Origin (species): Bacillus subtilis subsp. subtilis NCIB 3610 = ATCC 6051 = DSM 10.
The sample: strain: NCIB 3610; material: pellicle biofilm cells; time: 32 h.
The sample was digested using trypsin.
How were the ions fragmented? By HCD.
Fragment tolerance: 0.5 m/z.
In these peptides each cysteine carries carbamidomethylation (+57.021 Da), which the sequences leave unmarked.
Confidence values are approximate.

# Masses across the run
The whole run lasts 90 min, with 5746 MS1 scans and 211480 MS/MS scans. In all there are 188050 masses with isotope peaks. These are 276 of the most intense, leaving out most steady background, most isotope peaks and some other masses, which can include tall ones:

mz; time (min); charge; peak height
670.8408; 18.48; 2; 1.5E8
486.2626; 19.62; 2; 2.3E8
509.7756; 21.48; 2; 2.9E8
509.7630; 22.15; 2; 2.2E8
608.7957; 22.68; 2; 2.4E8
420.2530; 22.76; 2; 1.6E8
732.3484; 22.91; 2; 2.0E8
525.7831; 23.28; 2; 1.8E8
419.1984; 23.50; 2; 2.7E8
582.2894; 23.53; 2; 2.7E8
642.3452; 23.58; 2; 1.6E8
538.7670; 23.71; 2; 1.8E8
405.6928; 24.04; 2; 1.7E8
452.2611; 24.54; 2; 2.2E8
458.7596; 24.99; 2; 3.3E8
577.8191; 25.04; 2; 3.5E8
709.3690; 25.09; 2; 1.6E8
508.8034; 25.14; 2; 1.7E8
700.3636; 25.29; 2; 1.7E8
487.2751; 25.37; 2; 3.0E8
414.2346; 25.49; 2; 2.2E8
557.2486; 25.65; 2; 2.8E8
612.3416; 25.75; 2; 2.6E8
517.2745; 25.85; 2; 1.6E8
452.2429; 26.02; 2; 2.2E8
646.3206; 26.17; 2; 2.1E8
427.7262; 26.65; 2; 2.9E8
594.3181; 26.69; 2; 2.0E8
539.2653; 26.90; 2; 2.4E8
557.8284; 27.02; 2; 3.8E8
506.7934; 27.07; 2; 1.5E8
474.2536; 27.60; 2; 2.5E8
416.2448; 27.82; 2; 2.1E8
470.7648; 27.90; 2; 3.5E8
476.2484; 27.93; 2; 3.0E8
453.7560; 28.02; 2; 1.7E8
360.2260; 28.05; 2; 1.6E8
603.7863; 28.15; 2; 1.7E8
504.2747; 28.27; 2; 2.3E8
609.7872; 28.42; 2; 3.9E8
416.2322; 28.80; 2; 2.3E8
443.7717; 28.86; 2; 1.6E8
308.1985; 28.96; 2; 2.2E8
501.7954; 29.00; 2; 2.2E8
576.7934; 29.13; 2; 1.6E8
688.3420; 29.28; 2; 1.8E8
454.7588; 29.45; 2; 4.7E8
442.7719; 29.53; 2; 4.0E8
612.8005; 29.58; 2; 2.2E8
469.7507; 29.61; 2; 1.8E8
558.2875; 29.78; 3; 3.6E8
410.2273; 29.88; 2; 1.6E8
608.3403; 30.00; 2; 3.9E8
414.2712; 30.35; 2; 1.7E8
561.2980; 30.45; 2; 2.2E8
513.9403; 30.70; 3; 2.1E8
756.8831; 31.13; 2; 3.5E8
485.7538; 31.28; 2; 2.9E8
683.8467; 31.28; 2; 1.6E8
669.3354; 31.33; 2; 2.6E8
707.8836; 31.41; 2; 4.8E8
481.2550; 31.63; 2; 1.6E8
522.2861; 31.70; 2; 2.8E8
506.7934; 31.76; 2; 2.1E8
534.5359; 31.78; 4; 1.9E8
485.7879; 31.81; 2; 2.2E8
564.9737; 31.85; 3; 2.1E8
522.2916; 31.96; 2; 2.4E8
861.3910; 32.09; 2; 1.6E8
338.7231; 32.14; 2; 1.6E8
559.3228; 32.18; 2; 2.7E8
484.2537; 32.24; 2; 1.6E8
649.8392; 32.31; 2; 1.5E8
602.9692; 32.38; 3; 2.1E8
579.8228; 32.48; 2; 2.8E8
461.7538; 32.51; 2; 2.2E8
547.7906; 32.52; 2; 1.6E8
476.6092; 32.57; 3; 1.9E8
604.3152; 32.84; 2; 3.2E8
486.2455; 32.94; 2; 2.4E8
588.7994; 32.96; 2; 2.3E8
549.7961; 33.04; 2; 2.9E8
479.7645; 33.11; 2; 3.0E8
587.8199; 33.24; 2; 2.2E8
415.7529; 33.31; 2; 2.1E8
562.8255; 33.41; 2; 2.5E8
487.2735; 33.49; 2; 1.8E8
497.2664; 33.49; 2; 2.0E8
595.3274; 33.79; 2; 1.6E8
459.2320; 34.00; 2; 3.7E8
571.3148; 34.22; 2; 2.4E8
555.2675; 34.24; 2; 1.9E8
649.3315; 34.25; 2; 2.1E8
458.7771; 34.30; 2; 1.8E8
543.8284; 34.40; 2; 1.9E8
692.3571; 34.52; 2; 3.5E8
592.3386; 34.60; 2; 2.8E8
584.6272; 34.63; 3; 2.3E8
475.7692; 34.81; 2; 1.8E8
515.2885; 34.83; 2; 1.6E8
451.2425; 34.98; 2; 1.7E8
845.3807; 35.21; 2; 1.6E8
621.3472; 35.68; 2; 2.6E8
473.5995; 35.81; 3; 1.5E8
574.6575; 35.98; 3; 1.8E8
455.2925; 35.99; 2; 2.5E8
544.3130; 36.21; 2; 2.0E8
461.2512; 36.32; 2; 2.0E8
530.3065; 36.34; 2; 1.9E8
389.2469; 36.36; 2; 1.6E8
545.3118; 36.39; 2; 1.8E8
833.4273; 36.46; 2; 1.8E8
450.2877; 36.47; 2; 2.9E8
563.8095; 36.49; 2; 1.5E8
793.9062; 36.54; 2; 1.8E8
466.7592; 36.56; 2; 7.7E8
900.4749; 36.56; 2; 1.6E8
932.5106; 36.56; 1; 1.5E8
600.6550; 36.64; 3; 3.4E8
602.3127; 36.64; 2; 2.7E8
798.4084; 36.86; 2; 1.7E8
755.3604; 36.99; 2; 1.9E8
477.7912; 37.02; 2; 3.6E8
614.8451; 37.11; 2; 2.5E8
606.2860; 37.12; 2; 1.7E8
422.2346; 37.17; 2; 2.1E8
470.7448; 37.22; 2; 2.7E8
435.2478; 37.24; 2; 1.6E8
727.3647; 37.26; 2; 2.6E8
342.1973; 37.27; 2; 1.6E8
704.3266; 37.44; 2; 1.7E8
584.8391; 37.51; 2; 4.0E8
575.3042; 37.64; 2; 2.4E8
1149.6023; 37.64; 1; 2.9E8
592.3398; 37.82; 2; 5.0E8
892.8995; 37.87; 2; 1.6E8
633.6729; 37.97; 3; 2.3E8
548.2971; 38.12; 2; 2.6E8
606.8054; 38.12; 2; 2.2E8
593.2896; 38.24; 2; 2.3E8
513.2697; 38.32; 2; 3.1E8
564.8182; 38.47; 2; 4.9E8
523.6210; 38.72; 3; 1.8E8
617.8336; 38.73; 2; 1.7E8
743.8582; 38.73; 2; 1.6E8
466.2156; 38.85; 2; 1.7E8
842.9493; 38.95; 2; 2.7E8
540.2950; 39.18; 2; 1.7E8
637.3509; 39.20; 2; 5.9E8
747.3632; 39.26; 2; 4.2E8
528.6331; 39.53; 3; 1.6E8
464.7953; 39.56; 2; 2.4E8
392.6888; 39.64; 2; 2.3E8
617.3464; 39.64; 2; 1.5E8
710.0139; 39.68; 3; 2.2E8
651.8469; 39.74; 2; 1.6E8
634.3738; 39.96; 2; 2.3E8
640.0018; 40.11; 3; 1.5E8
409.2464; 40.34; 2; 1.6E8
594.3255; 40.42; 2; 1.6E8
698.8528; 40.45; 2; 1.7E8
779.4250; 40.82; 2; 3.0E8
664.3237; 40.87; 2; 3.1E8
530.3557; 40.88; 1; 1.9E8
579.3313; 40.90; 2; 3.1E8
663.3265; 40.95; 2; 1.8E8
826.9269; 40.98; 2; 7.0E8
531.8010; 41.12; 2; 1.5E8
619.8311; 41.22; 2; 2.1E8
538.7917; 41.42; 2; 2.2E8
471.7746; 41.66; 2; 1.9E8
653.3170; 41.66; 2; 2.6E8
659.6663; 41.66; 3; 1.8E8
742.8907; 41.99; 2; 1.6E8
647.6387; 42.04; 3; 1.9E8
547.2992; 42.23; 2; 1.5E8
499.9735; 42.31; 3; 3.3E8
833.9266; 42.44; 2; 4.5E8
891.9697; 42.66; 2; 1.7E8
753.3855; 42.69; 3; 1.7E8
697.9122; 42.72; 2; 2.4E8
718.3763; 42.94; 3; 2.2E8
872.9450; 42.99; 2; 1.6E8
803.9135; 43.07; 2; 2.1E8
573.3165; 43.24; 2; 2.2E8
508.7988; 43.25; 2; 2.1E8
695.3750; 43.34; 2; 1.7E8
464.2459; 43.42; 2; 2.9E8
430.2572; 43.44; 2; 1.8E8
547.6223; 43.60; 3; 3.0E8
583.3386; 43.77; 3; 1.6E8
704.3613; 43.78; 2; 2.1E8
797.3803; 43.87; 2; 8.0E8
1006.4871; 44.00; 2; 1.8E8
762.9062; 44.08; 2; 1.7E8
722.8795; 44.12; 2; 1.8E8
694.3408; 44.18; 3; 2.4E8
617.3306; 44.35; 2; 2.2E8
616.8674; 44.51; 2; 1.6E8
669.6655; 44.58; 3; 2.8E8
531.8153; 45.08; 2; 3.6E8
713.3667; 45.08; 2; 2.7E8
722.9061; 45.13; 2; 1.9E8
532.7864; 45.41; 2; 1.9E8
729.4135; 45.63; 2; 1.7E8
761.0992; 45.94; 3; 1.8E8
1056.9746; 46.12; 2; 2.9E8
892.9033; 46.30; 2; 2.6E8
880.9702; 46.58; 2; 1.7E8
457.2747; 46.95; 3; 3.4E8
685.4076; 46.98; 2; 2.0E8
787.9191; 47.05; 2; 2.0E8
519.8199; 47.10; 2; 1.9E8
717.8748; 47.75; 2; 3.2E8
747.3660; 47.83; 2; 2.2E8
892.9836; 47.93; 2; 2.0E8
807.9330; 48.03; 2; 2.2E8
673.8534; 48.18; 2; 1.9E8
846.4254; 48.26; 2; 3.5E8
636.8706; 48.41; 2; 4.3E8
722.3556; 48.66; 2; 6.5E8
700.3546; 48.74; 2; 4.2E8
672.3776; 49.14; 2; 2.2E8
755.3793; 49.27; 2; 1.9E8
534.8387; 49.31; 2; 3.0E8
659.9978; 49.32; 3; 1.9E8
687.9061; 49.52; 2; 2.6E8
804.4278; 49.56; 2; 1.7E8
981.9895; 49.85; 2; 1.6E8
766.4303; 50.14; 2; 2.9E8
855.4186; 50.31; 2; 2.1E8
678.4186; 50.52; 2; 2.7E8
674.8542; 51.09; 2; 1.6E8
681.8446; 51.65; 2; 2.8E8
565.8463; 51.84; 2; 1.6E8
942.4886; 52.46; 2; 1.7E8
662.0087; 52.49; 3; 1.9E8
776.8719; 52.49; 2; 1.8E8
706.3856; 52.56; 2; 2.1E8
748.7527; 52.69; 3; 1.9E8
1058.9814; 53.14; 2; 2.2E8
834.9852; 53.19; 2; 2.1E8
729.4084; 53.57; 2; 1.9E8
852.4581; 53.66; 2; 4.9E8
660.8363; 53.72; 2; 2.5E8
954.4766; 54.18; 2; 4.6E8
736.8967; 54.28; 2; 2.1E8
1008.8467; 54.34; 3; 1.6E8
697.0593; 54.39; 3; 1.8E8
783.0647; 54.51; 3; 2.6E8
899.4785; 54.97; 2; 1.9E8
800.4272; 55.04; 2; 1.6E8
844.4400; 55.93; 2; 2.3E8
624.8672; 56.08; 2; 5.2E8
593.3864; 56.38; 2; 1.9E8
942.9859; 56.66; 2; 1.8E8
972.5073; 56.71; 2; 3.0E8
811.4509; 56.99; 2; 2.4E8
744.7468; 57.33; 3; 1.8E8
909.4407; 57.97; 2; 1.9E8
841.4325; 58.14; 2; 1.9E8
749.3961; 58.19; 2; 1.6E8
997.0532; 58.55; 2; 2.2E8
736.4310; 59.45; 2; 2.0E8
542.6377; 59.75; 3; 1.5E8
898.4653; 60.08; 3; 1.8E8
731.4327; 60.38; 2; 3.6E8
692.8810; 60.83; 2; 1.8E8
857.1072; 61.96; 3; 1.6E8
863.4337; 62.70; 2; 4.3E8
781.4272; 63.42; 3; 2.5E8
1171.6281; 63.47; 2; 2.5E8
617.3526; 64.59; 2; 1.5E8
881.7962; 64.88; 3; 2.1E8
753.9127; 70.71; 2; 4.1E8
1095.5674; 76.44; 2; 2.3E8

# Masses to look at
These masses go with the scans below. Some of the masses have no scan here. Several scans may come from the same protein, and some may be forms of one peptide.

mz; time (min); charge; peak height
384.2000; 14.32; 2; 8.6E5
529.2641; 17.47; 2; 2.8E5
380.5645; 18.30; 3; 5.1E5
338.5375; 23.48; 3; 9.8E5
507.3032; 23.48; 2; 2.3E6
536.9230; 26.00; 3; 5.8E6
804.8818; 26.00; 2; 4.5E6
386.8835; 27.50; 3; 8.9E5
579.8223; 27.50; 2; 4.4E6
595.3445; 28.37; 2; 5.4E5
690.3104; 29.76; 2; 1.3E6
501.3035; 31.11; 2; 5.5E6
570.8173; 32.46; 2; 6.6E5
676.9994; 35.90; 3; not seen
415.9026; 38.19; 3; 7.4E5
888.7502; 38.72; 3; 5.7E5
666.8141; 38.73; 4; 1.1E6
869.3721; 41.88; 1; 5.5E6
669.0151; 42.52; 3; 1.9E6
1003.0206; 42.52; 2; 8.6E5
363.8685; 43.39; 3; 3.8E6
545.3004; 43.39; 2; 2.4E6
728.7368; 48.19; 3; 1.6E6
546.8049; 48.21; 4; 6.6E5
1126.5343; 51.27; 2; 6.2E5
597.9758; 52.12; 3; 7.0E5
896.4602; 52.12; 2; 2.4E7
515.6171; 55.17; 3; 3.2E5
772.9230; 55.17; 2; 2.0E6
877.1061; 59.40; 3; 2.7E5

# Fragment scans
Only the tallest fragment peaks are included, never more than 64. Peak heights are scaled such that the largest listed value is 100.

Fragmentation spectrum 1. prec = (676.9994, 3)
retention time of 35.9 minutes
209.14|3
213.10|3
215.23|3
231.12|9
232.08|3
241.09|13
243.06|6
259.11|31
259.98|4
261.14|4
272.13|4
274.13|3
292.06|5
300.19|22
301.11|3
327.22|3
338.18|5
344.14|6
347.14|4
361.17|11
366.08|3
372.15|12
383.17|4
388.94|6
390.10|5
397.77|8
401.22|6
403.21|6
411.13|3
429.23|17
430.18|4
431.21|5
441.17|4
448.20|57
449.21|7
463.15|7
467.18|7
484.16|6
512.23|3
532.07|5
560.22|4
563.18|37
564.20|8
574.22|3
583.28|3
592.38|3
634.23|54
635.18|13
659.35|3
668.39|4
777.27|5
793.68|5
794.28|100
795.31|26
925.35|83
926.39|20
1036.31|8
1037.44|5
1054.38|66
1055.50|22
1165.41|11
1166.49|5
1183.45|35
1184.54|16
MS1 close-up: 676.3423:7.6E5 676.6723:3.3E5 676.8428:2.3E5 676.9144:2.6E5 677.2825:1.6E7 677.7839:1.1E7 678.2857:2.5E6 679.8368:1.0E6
What it could be: none found

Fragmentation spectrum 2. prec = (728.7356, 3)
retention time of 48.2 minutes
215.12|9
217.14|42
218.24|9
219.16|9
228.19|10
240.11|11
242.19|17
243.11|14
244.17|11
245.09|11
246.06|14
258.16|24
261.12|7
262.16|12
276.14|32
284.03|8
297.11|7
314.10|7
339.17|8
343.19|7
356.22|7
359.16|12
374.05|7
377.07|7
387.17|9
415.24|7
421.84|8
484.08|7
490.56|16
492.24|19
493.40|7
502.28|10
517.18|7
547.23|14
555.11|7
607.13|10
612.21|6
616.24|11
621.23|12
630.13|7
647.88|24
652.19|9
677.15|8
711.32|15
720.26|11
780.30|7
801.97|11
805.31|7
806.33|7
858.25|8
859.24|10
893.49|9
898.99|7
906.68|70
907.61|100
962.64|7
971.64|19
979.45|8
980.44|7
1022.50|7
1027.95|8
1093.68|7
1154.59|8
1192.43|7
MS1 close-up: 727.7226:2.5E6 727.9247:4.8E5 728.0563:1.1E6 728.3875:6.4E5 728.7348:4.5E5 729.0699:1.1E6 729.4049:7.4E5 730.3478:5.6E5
What it could be:
1. MLKPLGDRVVIELVESEEK	very high, 99%
Assignments: 276.14 -> y2; 492.24 -> y4; 621.23 -> y5; 720.26 -> y6; 906.68 -> y16++; 245.09 -> b2; 258.16 -> y2-H2O; 387.17 -> y3-H2O; 356.22 -> b3-NH3; 893.49 -> b8-H2O; 217.14 -> a2; 493.40 -> y4 13C

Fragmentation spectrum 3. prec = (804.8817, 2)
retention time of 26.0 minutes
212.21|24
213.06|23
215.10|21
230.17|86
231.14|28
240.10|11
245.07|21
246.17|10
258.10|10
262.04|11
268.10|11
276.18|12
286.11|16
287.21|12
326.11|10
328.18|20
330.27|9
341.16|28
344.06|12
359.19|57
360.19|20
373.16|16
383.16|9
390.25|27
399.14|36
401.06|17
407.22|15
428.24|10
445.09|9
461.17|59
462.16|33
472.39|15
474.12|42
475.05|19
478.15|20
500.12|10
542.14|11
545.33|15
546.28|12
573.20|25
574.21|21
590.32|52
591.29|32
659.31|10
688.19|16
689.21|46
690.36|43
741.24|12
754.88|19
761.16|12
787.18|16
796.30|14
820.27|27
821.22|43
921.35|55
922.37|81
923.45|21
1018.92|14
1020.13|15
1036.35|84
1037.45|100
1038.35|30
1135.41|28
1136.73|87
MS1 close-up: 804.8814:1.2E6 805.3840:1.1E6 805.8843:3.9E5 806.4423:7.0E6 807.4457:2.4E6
What it could be:
1. TKEDVDTMVEAGASR	very high, 99%
Assignments: 262.04 -> y2; 390.25 -> y4; 461.17 -> y5; 590.32 -> y6; 689.21 -> y7; 820.27 -> y8; 921.35 -> y9; 1036.35 -> y10; 1135.41 -> y11; 230.17 -> b2; 359.19 -> b3; 474.12 -> b4; 573.20 -> b5; 688.19 -> b6; 245.07 -> y2-NH3; 341.16 -> b3-H2O; 360.19 -> b3 13C

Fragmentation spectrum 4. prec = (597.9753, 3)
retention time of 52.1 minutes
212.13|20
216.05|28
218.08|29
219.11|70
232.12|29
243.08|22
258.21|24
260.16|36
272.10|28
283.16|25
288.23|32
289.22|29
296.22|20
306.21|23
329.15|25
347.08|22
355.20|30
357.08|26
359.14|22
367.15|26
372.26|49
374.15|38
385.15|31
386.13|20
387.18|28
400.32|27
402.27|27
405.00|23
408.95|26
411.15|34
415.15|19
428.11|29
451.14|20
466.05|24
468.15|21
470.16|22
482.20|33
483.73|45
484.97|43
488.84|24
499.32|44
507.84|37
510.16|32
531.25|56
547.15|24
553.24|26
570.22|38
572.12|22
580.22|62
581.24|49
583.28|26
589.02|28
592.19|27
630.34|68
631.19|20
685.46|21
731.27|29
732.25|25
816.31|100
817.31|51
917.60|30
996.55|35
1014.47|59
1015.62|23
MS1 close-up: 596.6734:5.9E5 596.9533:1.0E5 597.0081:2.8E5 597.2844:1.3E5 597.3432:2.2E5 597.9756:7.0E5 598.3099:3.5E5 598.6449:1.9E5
What it could be:
1. FASVCVNPTWVELAAK	very high, 99%
Assignments: 218.08 -> y2; 402.27 -> y4; 531.25 -> y5; 630.34 -> y6; 816.31 -> y7; 917.60 -> y8; 1014.47 -> y9; 507.84 -> y9++; 219.11 -> b2; 306.21 -> b3; 488.84 -> b9++; 272.10 -> y3-NH3; 685.46 -> y12-H2O++; 387.18 -> b4-H2O; 547.15 -> b5-H2O; 592.19 -> parent-H2O+++; 631.19 -> y6 13C; 817.31 -> y7 13C; 1015.62 -> y9 13C

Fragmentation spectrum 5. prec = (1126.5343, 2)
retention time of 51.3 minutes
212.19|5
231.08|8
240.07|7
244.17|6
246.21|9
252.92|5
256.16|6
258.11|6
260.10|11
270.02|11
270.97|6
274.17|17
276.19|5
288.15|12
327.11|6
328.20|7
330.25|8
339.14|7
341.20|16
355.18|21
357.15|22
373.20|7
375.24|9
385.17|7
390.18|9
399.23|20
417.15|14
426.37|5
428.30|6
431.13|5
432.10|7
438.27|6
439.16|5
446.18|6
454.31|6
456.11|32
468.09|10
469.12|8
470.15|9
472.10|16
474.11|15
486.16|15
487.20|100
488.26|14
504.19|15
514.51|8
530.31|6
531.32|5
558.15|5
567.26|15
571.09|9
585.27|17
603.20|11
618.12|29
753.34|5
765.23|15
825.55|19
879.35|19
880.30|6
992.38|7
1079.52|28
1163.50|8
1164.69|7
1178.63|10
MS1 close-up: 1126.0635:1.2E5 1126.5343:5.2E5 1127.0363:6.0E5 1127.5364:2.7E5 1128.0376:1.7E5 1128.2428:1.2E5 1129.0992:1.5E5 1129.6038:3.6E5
What it could be:
1. VSWTEPTGTDVSLNFMPNEK	very high, 99%
Assignments: 276.19 -> y2; 390.18 -> y3; 487.20 -> y4; 618.12 -> y5; 765.23 -> y6; 879.35 -> y7; 992.38 -> y8; 1079.52 -> y9; 1178.63 -> y10; 825.55 -> y15++; 474.11 -> b4; 603.20 -> b5; 258.11 -> y2-H2O; 470.15 -> y4-NH3; 355.18 -> b3-H2O; 456.11 -> b4-H2O; 585.27 -> b5-H2O; 446.18 -> a4; 488.26 -> y4 13C; 880.30 -> y7 13C

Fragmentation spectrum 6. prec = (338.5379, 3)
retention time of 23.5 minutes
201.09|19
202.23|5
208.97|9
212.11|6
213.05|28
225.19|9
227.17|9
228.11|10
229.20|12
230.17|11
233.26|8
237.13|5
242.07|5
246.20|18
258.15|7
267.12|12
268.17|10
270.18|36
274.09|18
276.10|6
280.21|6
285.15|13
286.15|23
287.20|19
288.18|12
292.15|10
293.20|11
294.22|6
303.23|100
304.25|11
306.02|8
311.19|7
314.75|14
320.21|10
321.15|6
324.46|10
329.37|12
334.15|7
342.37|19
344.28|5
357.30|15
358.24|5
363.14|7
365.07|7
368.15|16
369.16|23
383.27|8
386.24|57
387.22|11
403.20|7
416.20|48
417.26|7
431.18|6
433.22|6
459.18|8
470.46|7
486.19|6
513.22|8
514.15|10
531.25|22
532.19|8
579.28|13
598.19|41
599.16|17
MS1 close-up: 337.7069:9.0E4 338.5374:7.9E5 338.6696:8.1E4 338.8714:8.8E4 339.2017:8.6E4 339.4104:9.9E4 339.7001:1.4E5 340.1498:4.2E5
What it could be:
1. KTVGPDIGVK	very high, 99%
Assignments: 246.20 -> y2; 303.23 -> y3; 416.20 -> y4; 531.25 -> y5; 314.75 -> y6++; 386.24 -> b4; 598.19 -> b6; 285.15 -> y3-H2O; 212.11 -> b2-H2O; 311.19 -> b3-H2O; 369.16 -> b4-NH3; 387.22 -> b4 13C; 417.26 -> y4 13C; 532.19 -> y5 13C; 599.16 -> b6 13C

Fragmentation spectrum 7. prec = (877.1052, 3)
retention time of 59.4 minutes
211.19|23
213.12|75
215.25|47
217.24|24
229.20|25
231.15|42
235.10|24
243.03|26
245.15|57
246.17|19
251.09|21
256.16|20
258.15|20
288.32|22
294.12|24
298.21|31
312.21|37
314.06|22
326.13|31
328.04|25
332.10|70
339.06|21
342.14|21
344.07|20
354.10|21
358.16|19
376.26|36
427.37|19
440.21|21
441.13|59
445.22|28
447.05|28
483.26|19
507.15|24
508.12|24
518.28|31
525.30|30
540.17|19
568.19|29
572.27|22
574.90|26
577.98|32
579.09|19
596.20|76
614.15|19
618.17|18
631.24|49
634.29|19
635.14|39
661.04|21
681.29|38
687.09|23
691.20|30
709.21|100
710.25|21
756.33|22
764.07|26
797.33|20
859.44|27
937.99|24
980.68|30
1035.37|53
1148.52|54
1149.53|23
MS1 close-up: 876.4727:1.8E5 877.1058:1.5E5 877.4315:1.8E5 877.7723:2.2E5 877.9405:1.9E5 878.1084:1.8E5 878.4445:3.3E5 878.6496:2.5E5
What it could be: no peptide assigned

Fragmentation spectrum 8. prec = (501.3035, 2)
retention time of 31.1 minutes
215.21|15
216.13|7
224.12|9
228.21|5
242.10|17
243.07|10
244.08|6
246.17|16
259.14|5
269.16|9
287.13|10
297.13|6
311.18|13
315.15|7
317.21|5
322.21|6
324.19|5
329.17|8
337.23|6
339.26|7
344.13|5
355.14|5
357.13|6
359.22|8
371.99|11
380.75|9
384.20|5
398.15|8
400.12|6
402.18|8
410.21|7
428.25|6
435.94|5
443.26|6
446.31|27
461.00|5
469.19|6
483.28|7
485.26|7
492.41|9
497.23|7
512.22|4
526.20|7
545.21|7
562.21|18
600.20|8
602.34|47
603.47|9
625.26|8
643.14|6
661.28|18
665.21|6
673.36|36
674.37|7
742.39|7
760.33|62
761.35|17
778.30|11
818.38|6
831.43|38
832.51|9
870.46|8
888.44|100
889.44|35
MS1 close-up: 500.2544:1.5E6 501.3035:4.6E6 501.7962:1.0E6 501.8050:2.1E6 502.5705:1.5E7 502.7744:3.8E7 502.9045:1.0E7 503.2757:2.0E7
What it could be:
1. IGASAGVSIVK	very high, 99%
Assignments: 246.17 -> y2; 359.22 -> y3; 446.31 -> y4; 602.34 -> y6; 673.36 -> y7; 337.23 -> y7++; 760.33 -> y8; 380.75 -> y8++; 831.43 -> y9; 888.44 -> y10; 242.10 -> b3; 329.17 -> b4; 400.12 -> b5; 228.21 -> y2-H2O; 428.25 -> y4-H2O; 742.39 -> y8-H2O; 870.46 -> y10-H2O; 224.12 -> b3-H2O; 311.18 -> b4-H2O; 625.26 -> b8-H2O; 492.41 -> parent-H2O++; 603.47 -> y6 13C; 674.37 -> y7 13C; 761.35 -> y8 13C; 832.51 -> y9 13C; 889.44 -> y10 13C

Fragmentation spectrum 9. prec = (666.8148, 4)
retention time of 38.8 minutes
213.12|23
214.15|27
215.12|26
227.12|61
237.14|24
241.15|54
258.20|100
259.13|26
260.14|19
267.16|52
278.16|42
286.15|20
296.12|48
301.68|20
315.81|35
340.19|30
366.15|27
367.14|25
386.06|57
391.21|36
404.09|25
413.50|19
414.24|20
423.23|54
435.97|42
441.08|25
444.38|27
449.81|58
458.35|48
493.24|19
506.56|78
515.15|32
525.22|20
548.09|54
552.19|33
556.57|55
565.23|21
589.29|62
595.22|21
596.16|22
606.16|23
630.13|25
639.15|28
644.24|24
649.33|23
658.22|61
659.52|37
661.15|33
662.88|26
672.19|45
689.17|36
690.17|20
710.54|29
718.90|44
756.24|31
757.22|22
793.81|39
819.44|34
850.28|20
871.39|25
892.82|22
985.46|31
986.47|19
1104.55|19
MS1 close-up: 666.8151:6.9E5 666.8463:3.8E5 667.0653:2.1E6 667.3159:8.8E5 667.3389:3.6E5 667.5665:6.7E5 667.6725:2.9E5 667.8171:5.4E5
What it could be:
1. WVHEHPEITVCYQNDHIDLMK	very high, 99%
Assignments: 278.16 -> y2; 391.21 -> y3; 871.39 -> y7; 985.46 -> y8; 493.24 -> y8++; 639.15 -> y10++; 718.90 -> y11++; 659.52 -> y16+++; 793.81 -> y19+++; 286.15 -> b2; 423.23 -> b3; 552.19 -> b4; 458.35 -> b7++; 565.23 -> b9++; 258.20 -> a2; 986.47 -> y8 13C

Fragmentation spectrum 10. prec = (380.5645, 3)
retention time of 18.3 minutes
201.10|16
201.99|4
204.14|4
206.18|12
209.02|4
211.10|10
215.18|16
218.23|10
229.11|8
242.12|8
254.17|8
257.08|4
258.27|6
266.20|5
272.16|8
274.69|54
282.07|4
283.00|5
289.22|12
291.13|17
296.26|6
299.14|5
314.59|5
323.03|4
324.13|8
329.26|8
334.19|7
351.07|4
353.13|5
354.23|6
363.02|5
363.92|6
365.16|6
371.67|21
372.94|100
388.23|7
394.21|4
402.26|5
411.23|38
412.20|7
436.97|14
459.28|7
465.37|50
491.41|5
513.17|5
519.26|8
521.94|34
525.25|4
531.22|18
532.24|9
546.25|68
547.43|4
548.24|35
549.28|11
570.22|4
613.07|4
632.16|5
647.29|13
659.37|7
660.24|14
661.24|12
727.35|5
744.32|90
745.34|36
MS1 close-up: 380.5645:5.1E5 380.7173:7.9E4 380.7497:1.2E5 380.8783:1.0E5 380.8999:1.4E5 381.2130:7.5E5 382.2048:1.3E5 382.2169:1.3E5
What it could be: no reliable match

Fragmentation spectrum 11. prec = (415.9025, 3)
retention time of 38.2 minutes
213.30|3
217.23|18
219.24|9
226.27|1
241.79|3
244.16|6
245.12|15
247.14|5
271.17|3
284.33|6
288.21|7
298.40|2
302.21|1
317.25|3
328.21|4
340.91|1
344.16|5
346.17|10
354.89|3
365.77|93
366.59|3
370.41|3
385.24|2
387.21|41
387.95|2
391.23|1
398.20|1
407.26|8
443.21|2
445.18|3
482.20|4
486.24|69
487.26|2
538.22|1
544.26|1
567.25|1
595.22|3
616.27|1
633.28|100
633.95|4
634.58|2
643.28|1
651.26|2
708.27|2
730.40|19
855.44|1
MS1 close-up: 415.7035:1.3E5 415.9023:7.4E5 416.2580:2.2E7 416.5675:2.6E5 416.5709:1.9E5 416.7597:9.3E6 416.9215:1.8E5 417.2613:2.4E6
What it could be:
1. RMHGIIFFPK	high, 90%
Assignments: 244.16 -> y2; 288.21 -> b2; 213.30 -> b3++; 482.20 -> b4; 241.79 -> b4++; 595.22 -> b5; 298.40 -> b5++; 354.89 -> b6++; 271.17 -> b2-NH3; 407.26 -> b3-H2O; 346.17 -> b6-NH3++ or b6-H2O++

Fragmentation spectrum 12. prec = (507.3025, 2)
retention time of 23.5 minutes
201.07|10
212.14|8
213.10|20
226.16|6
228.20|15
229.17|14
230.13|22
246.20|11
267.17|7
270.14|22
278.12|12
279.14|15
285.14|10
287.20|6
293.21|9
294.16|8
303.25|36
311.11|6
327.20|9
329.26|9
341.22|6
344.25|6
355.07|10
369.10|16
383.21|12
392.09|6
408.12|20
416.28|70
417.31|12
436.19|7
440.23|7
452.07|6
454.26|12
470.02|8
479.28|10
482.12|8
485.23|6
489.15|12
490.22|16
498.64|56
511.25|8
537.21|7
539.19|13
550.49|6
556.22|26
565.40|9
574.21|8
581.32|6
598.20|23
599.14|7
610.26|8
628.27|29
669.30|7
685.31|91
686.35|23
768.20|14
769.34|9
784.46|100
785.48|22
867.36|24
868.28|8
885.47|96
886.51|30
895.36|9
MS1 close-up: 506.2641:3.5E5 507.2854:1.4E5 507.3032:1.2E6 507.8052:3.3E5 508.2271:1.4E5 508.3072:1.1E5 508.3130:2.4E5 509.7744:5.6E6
The same neutral mass as scan 6, at another charge and at about the same time. The peaks in common include scan 6's b6, y2, y3 and y4.
What it could be:
1. KTVGPDIGVK	very high, 99%
Assignments: 246.20 -> y2; 303.25 -> y3; 416.28 -> y4; 628.27 -> y6; 685.31 -> y7; 784.46 -> y8; 885.47 -> y9; 230.13 -> b2; 329.26 -> b3; 598.20 -> b6; 768.20 -> b8; 867.36 -> b9; 228.20 -> y2-H2O; 285.14 -> y3-H2O; 610.26 -> y6-H2O; 212.14 -> b2-H2O; 213.10 -> b2-NH3; 311.11 -> b3-H2O; 369.10 -> b4-NH3; 581.32 -> b6-NH3; 498.64 -> parent-H2O++; 417.31 -> y4 13C; 599.14 -> b6 13C; 686.35 -> y7 13C; 769.34 -> b8 13C; 785.48 -> y8 13C; 868.28 -> b9 13C; 886.51 -> y9 13C

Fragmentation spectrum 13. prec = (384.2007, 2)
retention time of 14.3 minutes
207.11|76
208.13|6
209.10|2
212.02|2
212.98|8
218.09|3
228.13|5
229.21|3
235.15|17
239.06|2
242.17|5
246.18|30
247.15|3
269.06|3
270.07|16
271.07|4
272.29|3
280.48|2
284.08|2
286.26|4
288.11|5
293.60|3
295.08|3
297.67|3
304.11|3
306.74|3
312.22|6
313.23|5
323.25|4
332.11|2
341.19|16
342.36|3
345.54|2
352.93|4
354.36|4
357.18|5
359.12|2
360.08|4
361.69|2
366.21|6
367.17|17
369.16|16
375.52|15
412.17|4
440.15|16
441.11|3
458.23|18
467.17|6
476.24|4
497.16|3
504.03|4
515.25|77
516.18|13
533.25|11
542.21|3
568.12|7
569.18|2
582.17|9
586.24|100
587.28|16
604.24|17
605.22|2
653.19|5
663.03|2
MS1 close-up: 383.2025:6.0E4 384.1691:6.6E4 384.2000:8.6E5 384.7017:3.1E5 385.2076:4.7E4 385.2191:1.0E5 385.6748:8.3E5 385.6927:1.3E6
What it could be:
1. YAGTEVK	moderate, 80%
Assignments: 246.18 -> y2; 476.24 -> y4; 533.25 -> y5; 604.24 -> y6; 235.15 -> b2; 228.13 -> y2-H2O; 357.18 -> y3-H2O; 458.23 -> y4-H2O; 207.11 -> a2; 375.52 -> parent-H2O++; 605.22 -> y6 13C

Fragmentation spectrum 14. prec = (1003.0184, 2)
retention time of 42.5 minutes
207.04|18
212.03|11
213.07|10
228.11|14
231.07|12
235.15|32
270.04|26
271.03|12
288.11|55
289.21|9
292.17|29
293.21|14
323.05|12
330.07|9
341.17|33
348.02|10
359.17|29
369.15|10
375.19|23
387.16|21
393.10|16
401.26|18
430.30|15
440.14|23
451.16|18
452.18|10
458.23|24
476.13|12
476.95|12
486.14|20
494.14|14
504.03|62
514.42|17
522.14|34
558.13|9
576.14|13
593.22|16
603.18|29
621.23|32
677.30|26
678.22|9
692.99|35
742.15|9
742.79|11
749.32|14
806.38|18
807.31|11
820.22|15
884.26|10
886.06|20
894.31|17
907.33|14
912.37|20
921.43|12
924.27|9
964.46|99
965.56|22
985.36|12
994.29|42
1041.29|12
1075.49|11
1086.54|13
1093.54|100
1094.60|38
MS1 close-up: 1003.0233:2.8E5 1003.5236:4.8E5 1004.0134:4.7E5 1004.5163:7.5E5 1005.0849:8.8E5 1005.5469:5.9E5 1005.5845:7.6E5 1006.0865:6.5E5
What it could be:
1. YAGTEVKYEGTEYLILR	very high, 99%
Assignments: 288.11 -> y2; 401.26 -> y3; 514.42 -> y4; 677.30 -> y5; 806.38 -> y6; 964.46 -> y8; 1093.54 -> y9; 692.99 -> y11++; 886.06 -> y15++; 921.43 -> y16++; 235.15 -> b2; 292.17 -> b3; 393.10 -> b4; 522.14 -> b5; 621.23 -> b6; 749.32 -> b7; 912.37 -> b8; 1075.49 -> y9-H2O; 375.19 -> b4-H2O; 603.18 -> b6-H2O; 894.31 -> b8-H2O; 207.04 -> a2; 494.14 -> a5; 593.22 -> a6; 994.29 -> parent-H2O++; 678.22 -> y5 13C; 807.31 -> y6 13C; 965.56 -> y8 13C; 1094.60 -> y9 13C

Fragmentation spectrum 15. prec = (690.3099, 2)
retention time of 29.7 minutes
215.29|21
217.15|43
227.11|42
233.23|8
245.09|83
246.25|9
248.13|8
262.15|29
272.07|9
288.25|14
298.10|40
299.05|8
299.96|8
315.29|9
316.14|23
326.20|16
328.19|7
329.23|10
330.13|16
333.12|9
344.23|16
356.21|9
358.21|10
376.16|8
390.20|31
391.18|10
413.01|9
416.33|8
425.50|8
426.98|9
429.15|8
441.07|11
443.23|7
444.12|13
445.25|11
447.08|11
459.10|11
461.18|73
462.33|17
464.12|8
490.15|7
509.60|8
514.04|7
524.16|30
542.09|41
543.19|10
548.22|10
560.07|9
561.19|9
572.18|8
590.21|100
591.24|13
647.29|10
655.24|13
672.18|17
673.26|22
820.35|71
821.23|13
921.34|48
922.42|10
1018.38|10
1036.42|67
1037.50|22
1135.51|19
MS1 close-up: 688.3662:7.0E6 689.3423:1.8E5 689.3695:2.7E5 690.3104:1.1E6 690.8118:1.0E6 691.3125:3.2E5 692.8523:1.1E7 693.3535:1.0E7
Against scan 3, this peptide measures about 229.14 Da lighter. The peaks in common include scan 3's y2, y4, y5, y6, y8, y9, y10 and y11. Shifted by that mass: that scan's b4 to 245.09 (b2 here), b5 to 344.23 (b3 here), b6 to 459.10 (b4 here).
What it could be:
1. EDVDTMVEAGASR	very high, 99%
Assignments: 262.15 -> y2; 333.12 -> y3; 390.20 -> y4; 461.18 -> y5; 590.21 -> y6; 820.35 -> y8; 921.34 -> y9; 1036.42 -> y10; 1135.51 -> y11; 245.09 -> b2; 344.23 -> b3; 459.10 -> b4; 560.07 -> b5; 443.23 -> y5-H2O; 572.18 -> y6-H2O; 1018.38 -> y10-H2O; 227.11 -> b2-H2O; 441.07 -> b4-H2O; 542.09 -> b5-H2O; 673.26 -> b6-H2O; 217.15 -> a2; 316.14 -> a3 or y3-NH3; 391.18 -> y4 13C; 462.33 -> y5 13C; 543.19 -> b5-H2O 13C; 591.24 -> y6 13C; 821.23 -> y8 13C; 922.42 -> y9 13C; 1037.50 -> y10 13C

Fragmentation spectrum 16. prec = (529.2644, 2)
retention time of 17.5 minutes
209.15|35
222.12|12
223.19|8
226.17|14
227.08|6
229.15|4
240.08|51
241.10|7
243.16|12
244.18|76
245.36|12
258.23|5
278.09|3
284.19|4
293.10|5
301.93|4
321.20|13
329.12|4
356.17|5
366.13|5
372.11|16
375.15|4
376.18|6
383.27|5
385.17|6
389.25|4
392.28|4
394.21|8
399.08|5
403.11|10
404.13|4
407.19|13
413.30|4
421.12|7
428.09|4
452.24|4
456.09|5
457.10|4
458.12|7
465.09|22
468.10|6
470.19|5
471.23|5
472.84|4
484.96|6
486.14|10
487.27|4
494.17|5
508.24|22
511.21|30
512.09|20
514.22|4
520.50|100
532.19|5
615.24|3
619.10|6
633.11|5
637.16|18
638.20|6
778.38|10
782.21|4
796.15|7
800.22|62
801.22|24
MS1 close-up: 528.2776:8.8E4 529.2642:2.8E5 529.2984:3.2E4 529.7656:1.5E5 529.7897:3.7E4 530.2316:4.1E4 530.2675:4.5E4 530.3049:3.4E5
What it could be:
1. EKYETYPK	very high, 99%
Assignments: 244.18 -> y2; 407.19 -> y3; 508.24 -> y4; 637.16 -> y5; 800.22 -> y6; 258.23 -> b2; 421.12 -> b3; 226.17 -> y2-H2O; 240.08 -> b2-H2O; 403.11 -> b3-H2O; 532.19 -> b4-H2O; 520.50 -> parent-H2O++; 638.20 -> y5 13C; 801.22 -> y6 13C

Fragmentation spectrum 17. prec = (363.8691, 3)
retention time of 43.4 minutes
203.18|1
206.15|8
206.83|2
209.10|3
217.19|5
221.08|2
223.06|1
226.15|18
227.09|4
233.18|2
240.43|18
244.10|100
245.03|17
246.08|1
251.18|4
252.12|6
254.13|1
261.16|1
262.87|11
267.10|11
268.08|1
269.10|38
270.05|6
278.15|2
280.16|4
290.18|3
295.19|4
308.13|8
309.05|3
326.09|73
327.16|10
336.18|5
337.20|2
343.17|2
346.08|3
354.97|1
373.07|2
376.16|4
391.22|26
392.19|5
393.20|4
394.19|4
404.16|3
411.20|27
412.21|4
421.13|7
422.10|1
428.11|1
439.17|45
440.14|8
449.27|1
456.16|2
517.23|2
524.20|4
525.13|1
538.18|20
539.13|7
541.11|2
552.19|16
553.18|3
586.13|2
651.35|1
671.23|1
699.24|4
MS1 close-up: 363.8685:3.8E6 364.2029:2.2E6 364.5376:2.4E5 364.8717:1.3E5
Relative to scan 11, the neutral mass is about 156.10 Da lighter. Shared peaks include scan 11's y2. Shifted by that mass: that scan's b4 to 326.09 (b3 here), b5 to 439.17 (b4 here).
What it could be:
1. MHGIIFFPK	very high, 99%
Assignments: 244.10 -> y2; 391.22 -> y3; 538.18 -> y4; 411.20 -> y7++; 269.10 -> b2; 326.09 -> b3; 439.17 -> b4; 552.19 -> b5; 699.24 -> b6; 226.15 -> y2-H2O; 308.13 -> b3-H2O; 421.13 -> b4-H2O; 392.19 -> y3 13C; 422.10 -> b4-H2O 13C; 440.14 -> b4 13C; 539.13 -> y4 13C; 553.18 -> b5 13C

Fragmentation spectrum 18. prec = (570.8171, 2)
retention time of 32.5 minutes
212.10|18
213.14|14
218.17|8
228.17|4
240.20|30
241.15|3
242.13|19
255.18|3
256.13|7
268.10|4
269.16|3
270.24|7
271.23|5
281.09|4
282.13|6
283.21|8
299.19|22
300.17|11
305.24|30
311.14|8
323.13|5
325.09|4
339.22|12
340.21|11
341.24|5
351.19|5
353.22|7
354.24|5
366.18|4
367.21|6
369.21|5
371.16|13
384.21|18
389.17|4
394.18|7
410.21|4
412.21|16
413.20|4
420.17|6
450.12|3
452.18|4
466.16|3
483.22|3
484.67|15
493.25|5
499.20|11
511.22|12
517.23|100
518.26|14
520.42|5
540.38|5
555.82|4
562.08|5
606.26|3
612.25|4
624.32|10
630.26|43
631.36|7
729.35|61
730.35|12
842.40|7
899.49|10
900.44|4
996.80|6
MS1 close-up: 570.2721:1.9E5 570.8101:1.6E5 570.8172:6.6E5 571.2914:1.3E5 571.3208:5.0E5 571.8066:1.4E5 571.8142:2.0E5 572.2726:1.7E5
What it could be:
1. TAS[Dehydrated]GIVLPDSAK	high, 85%
Assignments: 218.17 -> y2; 305.24 -> y3; 420.17 -> y4; 517.23 -> y5; 630.26 -> y6; 729.35 -> y7; 842.40 -> y8; 899.49 -> y9; 484.67 -> y10++; 242.13 -> b3; 299.19 -> b4; 412.21 -> b5; 511.22 -> b6; 624.32 -> b7; 499.20 -> y5-H2O; 612.25 -> y6-H2O; 281.09 -> b4-H2O; 394.18 -> b5-H2O; 493.25 -> b6-H2O; 606.26 -> b7-H2O; 384.21 -> a5; 413.20 -> b5 13C; 518.26 -> y5 13C; 631.36 -> y6 13C; 730.35 -> y7 13C; 900.44 -> y9 13C

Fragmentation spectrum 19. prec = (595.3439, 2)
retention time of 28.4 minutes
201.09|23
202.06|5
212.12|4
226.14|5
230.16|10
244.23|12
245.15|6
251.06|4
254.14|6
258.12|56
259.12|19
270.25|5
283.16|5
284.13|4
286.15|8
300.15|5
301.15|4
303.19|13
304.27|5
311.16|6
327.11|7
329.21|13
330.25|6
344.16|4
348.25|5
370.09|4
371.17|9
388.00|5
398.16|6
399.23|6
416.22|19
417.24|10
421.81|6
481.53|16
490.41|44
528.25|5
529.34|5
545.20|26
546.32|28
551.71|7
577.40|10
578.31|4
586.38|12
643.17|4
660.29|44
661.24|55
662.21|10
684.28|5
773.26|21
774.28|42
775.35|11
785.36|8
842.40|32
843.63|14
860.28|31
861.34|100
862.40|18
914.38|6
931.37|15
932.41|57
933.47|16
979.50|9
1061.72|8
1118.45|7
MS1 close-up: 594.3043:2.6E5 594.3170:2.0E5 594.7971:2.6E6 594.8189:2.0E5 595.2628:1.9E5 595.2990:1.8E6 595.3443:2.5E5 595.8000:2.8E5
What it could be:
1. KEAITVSNVTK	moderate, 80%
Assignments: 861.34 -> y8; 932.41 -> y9; 1061.72 -> y10; 258.12 -> b2; 329.21 -> b3; 311.16 -> b3-H2O; 230.16 -> a2 or y2-H2O; 586.38 -> parent-H2O++; 862.40 -> y8 13C; 933.47 -> y9 13C

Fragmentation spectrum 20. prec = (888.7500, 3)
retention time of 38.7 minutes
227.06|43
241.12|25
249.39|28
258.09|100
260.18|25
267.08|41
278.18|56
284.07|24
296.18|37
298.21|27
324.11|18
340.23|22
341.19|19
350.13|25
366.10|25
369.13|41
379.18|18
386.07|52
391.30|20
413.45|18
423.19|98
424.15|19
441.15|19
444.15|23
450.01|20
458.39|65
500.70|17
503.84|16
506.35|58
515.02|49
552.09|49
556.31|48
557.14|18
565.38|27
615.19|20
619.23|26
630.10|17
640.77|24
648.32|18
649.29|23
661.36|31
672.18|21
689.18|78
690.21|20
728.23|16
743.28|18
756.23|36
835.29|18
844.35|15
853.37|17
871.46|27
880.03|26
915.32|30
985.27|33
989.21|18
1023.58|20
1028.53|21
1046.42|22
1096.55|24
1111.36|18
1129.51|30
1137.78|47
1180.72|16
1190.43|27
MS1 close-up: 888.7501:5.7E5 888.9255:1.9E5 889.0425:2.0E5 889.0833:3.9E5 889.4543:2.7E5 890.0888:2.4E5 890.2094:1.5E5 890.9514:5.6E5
The same neutral mass as scan 9, at another charge and at about the same time. The peaks in common include that scan's b3, b4, b7++, b9++, y2, y3, y7 and y8.
What it could be:
1. WVHEHPEITVCYQNDHIDLMK	very high, 99%
Assignments: 278.18 -> y2; 391.30 -> y3; 506.35 -> y4; 619.23 -> y5; 756.23 -> y6; 871.46 -> y7; 985.27 -> y8; 1190.43 -> y19++; 423.19 -> b3; 552.09 -> b4; 689.18 -> b5; 915.32 -> b7; 458.39 -> b7++; 1028.53 -> b8; 515.02 -> b8++; 1129.51 -> b9; 565.38 -> b9++; 615.19 -> b10++; 1023.58 -> b16++; 1137.78 -> b18++; 853.37 -> y7-H2O; 258.09 -> a2; 424.15 -> b3 13C; 690.21 -> b5 13C

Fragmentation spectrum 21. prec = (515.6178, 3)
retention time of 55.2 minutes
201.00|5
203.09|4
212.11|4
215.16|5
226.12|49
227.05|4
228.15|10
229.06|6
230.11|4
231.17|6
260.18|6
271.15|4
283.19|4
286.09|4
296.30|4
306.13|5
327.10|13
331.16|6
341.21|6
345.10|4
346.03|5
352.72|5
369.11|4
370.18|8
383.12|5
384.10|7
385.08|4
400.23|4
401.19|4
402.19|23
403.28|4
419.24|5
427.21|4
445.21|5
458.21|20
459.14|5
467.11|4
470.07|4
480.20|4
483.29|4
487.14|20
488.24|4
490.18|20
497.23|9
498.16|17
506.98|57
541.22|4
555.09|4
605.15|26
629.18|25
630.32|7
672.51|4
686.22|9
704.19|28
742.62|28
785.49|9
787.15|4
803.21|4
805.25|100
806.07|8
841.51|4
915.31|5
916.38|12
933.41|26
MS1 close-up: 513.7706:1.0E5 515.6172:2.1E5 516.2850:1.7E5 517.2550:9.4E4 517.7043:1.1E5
What it could be:
1. GATEVDMVINIAALK	very high, 99%
Assignments: 260.18 -> y2; 331.16 -> y3; 402.19 -> y4; 841.51 -> y8; 487.14 -> y9++; 458.21 -> b5; 704.19 -> b7; 803.21 -> b8; 916.38 -> b9; 497.23 -> y5-H2O; 686.22 -> b7-H2O; 506.98 -> b10-H2O++; 403.28 -> y4 13C; 459.14 -> b5 13C

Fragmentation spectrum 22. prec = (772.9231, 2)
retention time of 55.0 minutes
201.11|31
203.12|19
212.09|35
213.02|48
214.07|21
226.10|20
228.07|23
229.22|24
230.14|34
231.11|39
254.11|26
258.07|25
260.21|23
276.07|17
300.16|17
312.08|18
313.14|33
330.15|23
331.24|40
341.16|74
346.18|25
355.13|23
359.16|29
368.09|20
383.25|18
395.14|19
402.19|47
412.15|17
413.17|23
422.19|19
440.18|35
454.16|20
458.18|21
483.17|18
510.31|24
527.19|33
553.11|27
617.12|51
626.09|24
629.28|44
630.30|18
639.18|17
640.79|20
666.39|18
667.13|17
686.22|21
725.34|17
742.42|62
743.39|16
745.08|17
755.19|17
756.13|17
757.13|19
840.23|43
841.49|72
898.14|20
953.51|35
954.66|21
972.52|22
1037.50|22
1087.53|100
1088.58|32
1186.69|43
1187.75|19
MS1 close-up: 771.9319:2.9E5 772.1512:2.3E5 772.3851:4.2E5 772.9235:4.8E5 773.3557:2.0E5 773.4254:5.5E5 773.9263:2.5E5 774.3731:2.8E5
The same neutral mass as scan 21, in a different charge state and at about the same time. Recurring here: scan 21's b5, y2, y3, y4 and y8.
What it could be:
1. GATEVDMVINIAALK	very high, 99%
Assignments: 260.21 -> y2; 331.24 -> y3; 402.19 -> y4; 629.28 -> y6; 742.42 -> y7; 841.49 -> y8; 972.52 -> y9; 1087.53 -> y10; 1186.69 -> y11; 230.14 -> b3; 359.16 -> b4; 458.18 -> b5; 313.14 -> y3-H2O; 725.34 -> y7-NH3; 212.09 -> b3-H2O; 341.16 -> b4-H2O; 440.18 -> b5-H2O; 686.22 -> b7-H2O; 630.30 -> y6 13C; 743.39 -> y7 13C; 1088.58 -> y10 13C; 1187.75 -> y11 13C

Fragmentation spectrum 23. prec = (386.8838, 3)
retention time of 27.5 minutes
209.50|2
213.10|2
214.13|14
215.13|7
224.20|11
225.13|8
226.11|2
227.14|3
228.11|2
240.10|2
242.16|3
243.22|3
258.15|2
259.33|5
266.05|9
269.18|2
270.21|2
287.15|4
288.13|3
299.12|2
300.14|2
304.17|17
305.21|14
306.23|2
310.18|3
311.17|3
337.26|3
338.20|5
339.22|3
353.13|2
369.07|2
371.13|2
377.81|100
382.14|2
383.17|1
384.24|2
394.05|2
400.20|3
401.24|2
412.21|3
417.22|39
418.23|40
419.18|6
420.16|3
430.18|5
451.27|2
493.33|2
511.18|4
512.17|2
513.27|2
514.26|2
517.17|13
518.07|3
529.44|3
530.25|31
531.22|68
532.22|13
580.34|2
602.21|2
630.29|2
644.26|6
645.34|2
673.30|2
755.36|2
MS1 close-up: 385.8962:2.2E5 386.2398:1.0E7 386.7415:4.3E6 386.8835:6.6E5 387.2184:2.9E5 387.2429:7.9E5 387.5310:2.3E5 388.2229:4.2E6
Compared with scan 18, the neutral mass is about 18.01 Da heavier. The peaks in common include scan 18's y5 and y6. Shifted by that mass: scan 18's b5 to 430.18.
What it could be:
1. TASGIVLPDSAK	high, 90%
Assignments: 517.17 -> y5; 630.29 -> y6; 430.18 -> b5; 287.15 -> y3-H2O; 242.16 -> b3-H2O; 299.12 -> b4-H2O; 412.21 -> b5-H2O; 518.07 -> y5 13C

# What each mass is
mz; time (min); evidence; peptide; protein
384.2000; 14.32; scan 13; YAGTEVK (uncertain); groES, if the peptide is right
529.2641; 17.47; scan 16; EKYETYPK; padC
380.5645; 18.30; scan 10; not assigned; -
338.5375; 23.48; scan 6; KTVGPDIGVK; deoC
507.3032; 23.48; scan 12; KTVGPDIGVK; deoC
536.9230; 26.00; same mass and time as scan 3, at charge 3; TKEDVDTMVEAGASR; deoC
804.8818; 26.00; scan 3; TKEDVDTMVEAGASR; deoC
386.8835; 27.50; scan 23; TASGIVLPDSAK; groES
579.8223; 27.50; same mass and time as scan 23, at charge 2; TASGIVLPDSAK; groES
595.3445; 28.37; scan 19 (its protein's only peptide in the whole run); KEAITVSNVTK (uncertain); ABC transporter ATP-binding protein (A0AAP1EBE3), if the peptide is right (rests on one peptide)
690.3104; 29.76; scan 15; EDVDTMVEAGASR; deoC
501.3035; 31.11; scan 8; IGASAGVSIVK; deoC
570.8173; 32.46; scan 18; TAS[Dehydrated]GIVLPDSAK; groES
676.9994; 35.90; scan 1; not assigned; -
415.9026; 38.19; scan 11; RMHGIIFFPK; padC
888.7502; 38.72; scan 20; WVHEHPEITVCYQNDHIDLMK; padC
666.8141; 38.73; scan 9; WVHEHPEITVCYQNDHIDLMK; padC
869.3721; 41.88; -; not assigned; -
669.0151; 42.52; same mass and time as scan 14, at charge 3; YAGTEVKYEGTEYLILR; groES
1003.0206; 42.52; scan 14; YAGTEVKYEGTEYLILR; groES
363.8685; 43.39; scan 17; MHGIIFFPK; padC
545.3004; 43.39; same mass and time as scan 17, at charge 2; MHGIIFFPK; padC
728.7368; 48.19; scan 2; MLKPLGDRVVIELVESEEK; groES
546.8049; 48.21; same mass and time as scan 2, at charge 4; MLKPLGDRVVIELVESEEK; groES
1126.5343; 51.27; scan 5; VSWTEPTGTDVSLNFMPNEK; padC
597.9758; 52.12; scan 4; FASVCVNPTWVELAAK; deoC
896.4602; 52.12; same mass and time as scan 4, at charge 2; FASVCVNPTWVELAAK; deoC
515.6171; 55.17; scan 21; GATEVDMVINIAALK; deoC
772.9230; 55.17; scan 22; GATEVDMVINIAALK; deoC
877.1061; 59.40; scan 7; not assigned; -

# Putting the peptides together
- Scans 2, 14, 18 and 23: 3 peptides of Co-chaperonin GroES (groES, P28599). These scans cover residues 1-31 and 69-85 of its 94 residues. Scan 13 may belong here too.
- Scans 3, 4, 6, 8, 12, 15, 21 and 22: 6 peptides of Deoxyribose-phosphate aldolase (deoC, P39121). These scans cover residues 33-48, 84-98, 172-181 and 188-213 of its 223 residues.
- Scans 5, 9, 11, 16, 17 and 20: 5 peptides of Phenolic acid decarboxylase PadC (padC, O07006). These scans cover residues 60-110 and 114-121 of its 161 residues.